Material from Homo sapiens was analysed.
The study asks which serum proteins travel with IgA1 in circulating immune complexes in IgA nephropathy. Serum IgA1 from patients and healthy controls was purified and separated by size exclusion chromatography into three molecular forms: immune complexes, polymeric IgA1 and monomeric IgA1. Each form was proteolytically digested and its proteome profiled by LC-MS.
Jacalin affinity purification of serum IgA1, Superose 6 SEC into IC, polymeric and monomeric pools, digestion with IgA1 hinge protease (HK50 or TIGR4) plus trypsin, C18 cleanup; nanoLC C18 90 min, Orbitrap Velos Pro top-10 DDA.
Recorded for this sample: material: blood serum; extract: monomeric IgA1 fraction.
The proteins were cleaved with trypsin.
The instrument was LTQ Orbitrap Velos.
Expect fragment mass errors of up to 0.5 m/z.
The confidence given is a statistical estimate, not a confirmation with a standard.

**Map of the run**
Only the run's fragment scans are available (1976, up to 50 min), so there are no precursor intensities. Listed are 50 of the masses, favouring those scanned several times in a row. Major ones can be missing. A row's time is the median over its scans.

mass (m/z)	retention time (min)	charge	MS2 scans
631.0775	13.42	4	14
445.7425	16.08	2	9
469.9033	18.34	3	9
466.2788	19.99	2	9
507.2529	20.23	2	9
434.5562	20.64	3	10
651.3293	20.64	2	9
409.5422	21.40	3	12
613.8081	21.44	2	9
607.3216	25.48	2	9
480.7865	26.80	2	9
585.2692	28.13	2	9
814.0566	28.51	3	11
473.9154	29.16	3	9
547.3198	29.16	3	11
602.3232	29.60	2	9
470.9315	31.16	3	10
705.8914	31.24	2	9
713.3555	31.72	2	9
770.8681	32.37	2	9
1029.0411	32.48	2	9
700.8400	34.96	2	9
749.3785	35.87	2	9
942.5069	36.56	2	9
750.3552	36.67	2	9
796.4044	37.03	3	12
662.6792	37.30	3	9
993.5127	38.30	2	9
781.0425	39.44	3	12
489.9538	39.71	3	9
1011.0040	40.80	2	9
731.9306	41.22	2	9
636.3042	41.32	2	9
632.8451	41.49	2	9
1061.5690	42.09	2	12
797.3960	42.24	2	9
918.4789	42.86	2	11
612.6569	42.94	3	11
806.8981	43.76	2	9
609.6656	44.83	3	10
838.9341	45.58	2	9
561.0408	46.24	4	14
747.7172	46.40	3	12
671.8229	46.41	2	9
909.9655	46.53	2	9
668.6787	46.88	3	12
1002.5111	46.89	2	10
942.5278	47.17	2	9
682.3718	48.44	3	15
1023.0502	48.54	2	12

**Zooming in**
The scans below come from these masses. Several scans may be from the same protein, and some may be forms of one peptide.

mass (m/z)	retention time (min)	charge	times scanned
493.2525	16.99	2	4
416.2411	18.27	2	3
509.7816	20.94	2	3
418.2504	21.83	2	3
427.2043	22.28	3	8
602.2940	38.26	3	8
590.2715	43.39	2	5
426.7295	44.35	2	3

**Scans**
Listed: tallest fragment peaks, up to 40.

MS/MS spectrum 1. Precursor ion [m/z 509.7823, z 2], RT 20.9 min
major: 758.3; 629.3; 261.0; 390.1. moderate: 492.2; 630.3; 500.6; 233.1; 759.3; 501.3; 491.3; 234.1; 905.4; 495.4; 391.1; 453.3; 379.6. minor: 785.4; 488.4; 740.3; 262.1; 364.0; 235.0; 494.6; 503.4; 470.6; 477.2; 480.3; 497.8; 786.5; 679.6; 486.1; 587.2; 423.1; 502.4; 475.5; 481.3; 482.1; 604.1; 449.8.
Sequences that fit:
#1 IFEPQGISK - secure
From: Inter-alpha-trypsin inhibitor heavy chain H1 (ITIH1, P19827)
Annotation:
| m/z | ion |
|---|---|
| 233.1 | a2 |
| 234.1 | y2 |
| 261.0 | b2 |
| 379.6 | y7^2 |
| 390.1 | b3 |
| 391.1 | b3+i |
| 453.3 | y8^2 |
| 500.6 | precursor-H2O^2 |
| 587.2 | a5 |
| 629.3 | y6 |
| 630.3 | y6+i |
| 740.3 | y7-H2O |
| 758.3 | y7 |
| 759.3 | y7+i |
| 785.4 | b7 |
| 905.4 | y8 |

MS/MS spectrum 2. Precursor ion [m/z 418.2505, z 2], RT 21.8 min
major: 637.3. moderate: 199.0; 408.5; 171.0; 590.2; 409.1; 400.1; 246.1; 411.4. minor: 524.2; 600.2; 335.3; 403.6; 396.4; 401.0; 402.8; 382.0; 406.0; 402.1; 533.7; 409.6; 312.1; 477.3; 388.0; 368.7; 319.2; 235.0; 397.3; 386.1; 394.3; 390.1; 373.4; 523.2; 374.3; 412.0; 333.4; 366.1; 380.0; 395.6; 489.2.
Sequences that fit:
#1 VVLYDVK - probable
From: Inter-alpha-trypsin inhibitor heavy chain H2 (ITIH2, P19823)
Annotation:
| m/z | ion |
|---|---|
| 171.0 | a2 |
| 199.0 | b2 |
| 246.1 | y2 |
| 312.1 | b3 |
| 368.7 | y6^2 |
| 409.1 | precursor-H2O^2 |
| 524.2 | y4 |
| 590.2 | b5 |
| 637.3 | y5 |

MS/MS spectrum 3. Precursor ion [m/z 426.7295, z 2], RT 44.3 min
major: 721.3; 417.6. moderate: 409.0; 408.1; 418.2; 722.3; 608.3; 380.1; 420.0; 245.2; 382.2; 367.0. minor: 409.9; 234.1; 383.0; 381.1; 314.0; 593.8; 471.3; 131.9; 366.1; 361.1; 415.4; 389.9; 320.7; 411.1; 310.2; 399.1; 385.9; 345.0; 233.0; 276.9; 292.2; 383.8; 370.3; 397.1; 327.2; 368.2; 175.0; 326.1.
Sequences that fit:
#1 MLYGGRR - probable
From: Disintegrin and metalloproteinase domain-containing protein 19 (ADAM19, Q9H013)
Annotation:
| m/z | ion |
|---|---|
| 175.0 | y1 |
| 245.2 | b2 |
| 370.3 | y3-H2O |
| 380.1 | a3 |
| 408.1 | b3 |
| 417.6 | precursor-H2O^2 |
| 608.3 | y5 |
| 721.3 | y6 |
| 722.3 | y6+i |

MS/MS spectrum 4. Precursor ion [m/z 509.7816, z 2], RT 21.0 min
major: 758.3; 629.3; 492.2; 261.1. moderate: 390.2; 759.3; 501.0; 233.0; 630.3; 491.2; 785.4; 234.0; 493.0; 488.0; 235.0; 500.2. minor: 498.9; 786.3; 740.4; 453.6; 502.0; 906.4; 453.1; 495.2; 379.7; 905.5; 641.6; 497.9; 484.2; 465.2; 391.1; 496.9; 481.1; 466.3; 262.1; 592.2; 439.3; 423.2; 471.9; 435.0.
The same precursor as scan 1 and at about the same time. The peaks in common include scan 1's b2, b3, b7, y6, y7, y7^2, y8 and y8^2.
Sequences that fit:
#1 IFEPQGISK - secure
From: Inter-alpha-trypsin inhibitor heavy chain H1 (ITIH1, P19827)
Annotation:
| m/z | ion |
|---|---|
| 233.0 | a2 |
| 261.1 | b2 |
| 379.7 | y7^2 |
| 390.2 | b3 |
| 391.1 | b3+i |
| 453.1 | y8^2 |
| 501.0 | precursor-H2O^2 |
| 629.3 | y6 |
| 630.3 | y6+i |
| 740.4 | y7-H2O |
| 758.3 | y7 |
| 759.3 | y7+i |
| 785.4 | b7 |
| 786.3 | b7+i |
| 905.5 | y8 |

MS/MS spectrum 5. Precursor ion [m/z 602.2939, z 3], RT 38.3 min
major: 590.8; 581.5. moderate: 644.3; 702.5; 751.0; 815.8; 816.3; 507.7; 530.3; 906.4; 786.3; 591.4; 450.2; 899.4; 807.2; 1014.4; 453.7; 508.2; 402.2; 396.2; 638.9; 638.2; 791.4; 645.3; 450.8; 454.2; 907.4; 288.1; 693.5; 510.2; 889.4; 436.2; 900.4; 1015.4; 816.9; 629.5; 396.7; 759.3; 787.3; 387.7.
Sequences that fit:
#1 AEDHFSVIDFNQNIR - secure
From: Inter-alpha-trypsin inhibitor heavy chain H2 (ITIH2, P19823)
Annotation:
| m/z | ion |
|---|---|
| 288.1 | y2 |
| 396.2 | y6^2 |
| 402.2 | y3 |
| 450.2 | b8^2 |
| 453.7 | y7^2 |
| 507.7 | b9^2 |
| 510.2 | y8^2 |
| 530.3 | y4 |
| 581.5 | b10^2 |
| 638.2 | b11^2 |
| 644.3 | y5 |
| 645.3 | y5+i |
| 693.5 | b12-H2O^2 |
| 702.5 | b12^2 |
| 759.3 | b13^2 |
| 786.3 | b7 |
| 787.3 | b7+i |
| 791.4 | y6 |
| 815.8 | b14^2 |
| 889.4 | y7-NH3 |
| 899.4 | b8 |
| 900.4 | b8+i |
| 906.4 | y7 |
| 907.4 | y7+i |
| 1014.4 | b9 |
| 1015.4 | b9+i |

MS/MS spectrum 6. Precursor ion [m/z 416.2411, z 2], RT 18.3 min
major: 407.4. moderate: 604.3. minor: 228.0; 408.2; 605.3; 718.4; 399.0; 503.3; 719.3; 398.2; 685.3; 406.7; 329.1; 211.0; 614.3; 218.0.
Sequences that fit:
#1 INTWVAK - secure
From: Plasma protease C1 inhibitor (SERPING1, P05155)
Annotation:
| m/z | ion |
|---|---|
| 228.0 | b2 |
| 329.1 | b3 |
| 407.4 | precursor-H2O^2 |
| 604.3 | y5 |
| 605.3 | y5+i |
| 614.3 | b5 |
| 685.3 | b6 |
| 718.4 | y6 |
| 719.3 | y6+i |

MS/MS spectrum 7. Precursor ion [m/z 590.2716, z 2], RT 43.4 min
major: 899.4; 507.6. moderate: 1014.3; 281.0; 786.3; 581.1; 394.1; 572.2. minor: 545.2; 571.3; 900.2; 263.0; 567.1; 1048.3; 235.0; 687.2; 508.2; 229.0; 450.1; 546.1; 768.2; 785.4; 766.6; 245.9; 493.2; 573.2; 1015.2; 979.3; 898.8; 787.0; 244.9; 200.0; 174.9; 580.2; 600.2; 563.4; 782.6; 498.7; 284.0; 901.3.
Relative to scan 5, this peptide measures about 625.33 Da lighter. The peaks in common include that scan's b7, b8, b8^2, b9 and b9^2. Moved by the same mass: scan 5's y7 to 281.0 (y2 here).
Sequences that fit:
#1 AEDHFSVIDF - secure
From: Inter-alpha-trypsin inhibitor heavy chain H2 (ITIH2, P19823)
Annotation:
| m/z | ion |
|---|---|
| 263.0 | y2-H2O |
| 281.0 | y2 |
| 394.1 | y3 |
| 450.1 | b8^2 |
| 493.2 | y4 |
| 507.6 | b9^2 |
| 572.2 | a5 |
| 581.1 | precursor-H2O^2 |
| 687.2 | b6 |
| 768.2 | b7-H2O |
| 786.3 | b7 |
| 899.4 | b8 |
| 1014.3 | b9 |
| 1015.2 | b9+i |

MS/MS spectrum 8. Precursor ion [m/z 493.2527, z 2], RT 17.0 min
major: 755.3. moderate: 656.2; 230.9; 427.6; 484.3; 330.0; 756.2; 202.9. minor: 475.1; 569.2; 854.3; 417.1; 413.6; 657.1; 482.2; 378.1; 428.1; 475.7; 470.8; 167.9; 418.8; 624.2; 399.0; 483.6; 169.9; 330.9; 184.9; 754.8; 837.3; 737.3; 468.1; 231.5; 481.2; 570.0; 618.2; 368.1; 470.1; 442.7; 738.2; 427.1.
Sequences that fit:
#1 TEVSSNHVL - secure
From: Alpha-2-macroglobulin (A2M, P01023)
Annotation:
| m/z | ion |
|---|---|
| 202.9 | a2 |
| 230.9 | b2 |
| 330.0 | b3 |
| 417.1 | b4 |
| 427.6 | b8^2 |
| 482.2 | y4 |
| 484.3 | precursor-H2O^2 |
| 569.2 | y5 |
| 618.2 | b6 |
| 656.2 | y6 |
| 657.1 | y6+i |
| 755.3 | y7 |
| 756.2 | y7+i |
| 854.3 | b8 |

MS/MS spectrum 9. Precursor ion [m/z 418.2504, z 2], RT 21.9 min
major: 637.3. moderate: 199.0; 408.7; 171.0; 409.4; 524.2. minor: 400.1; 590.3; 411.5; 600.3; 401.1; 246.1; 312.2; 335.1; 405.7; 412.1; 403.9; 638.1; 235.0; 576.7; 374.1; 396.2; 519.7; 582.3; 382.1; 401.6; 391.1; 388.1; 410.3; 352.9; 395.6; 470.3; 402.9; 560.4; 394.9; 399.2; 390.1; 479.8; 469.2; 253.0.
The same precursor as scan 2 and at about the same time. Shared peaks include that scan's b2, b3, b5, y2, y4 and y5.
Sequences that fit:
#1 VVLYDVK - favoured
From: Inter-alpha-trypsin inhibitor heavy chain H2 (ITIH2, P19823), if the peptide is right
Annotation:
| m/z | ion |
|---|---|
| 171.0 | a2 |
| 199.0 | b2 |
| 246.1 | y2 |
| 312.2 | b3 |
| 524.2 | y4 |
| 590.3 | b5 |
| 637.3 | y5 |

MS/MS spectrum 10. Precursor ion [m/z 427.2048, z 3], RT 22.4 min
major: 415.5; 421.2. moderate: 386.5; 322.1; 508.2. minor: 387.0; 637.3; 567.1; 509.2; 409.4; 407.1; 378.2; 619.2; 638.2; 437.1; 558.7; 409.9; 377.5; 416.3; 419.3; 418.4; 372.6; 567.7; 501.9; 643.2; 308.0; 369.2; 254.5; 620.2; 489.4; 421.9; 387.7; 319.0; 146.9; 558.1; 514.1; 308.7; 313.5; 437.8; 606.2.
Sequences that fit:
#1 FFNHPESM[Oxidation]VR - favoured
From: Protein CLEC16A (CLEC16A, Q2KHT3), if the peptide is right
Annotation:
| m/z | ion |
|---|---|
| 322.1 | b5^2 |
| 386.5 | b6^2 |
| 421.2 | y3 |
| 508.2 | y4 |
| 509.2 | y4+i |
| 619.2 | y5-H2O |
| 620.2 | y5-H2O+i |
| 637.3 | y5 |
| 638.2 | y5+i |
| 643.2 | b5 |

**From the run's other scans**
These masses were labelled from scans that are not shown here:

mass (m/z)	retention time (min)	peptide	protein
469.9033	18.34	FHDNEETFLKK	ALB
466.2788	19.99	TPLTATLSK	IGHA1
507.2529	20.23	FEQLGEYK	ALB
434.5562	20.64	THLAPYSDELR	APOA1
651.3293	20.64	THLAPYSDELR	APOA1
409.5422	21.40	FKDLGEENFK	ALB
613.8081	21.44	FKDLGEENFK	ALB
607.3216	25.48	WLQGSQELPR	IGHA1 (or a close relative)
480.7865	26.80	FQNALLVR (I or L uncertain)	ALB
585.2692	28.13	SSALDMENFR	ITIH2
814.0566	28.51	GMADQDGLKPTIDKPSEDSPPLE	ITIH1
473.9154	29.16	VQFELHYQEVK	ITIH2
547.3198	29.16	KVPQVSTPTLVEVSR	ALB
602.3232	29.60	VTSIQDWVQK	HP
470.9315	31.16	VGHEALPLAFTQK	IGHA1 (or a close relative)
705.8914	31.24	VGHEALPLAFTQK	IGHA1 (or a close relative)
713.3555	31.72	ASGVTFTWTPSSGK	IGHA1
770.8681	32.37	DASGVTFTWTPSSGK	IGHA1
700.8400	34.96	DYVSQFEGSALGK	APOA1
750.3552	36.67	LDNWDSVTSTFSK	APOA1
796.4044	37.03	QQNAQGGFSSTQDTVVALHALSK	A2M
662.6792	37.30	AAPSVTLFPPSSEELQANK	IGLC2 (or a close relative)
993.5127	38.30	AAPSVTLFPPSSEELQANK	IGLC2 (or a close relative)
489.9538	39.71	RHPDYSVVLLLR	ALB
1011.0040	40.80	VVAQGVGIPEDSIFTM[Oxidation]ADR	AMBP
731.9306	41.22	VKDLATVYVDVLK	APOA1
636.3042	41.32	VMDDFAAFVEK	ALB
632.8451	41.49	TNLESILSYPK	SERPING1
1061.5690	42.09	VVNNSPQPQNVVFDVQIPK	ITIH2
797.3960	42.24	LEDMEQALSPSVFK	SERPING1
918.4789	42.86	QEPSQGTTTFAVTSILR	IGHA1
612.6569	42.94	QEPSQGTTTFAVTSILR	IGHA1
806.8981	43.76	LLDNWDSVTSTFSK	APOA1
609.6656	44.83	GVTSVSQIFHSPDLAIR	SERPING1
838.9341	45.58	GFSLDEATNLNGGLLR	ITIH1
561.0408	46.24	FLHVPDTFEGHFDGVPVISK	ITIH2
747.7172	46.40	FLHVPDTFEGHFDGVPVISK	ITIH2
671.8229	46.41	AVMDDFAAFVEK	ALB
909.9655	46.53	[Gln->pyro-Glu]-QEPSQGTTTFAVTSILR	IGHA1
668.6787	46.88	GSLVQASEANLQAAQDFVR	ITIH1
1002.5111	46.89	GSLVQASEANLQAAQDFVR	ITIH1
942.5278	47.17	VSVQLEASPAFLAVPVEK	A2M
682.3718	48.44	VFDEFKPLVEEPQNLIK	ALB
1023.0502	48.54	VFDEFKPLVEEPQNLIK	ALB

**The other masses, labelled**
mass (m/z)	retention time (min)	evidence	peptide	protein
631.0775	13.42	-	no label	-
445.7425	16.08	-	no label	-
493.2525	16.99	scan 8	TEVSSNHVL	A2M
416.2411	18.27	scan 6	INTWVAK	SERPING1
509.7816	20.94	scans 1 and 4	IFEPQGISK	ITIH1
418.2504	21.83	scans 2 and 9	VVLYDVK	ITIH2
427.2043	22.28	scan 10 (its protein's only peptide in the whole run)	FFNHPESM[Oxidation]VR (uncertain)	CLEC16A, if the peptide is right (rests on one peptide)
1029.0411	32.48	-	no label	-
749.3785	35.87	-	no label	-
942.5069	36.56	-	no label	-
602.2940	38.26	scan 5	AEDHFSVIDFNQNIR	ITIH2
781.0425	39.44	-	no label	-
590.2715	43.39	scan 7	AEDHFSVIDF	ITIH2
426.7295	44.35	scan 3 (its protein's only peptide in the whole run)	MLYGGRR	ADAM19 (rests on one peptide)

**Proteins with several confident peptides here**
- Scans 2, 5 and 7: 3 peptides of Inter-alpha-trypsin inhibitor heavy chain H2 (ITIH2, P19823). These scans cover residues 274-280 and 342-356 of its 946 residues. Scan 9 may belong here too.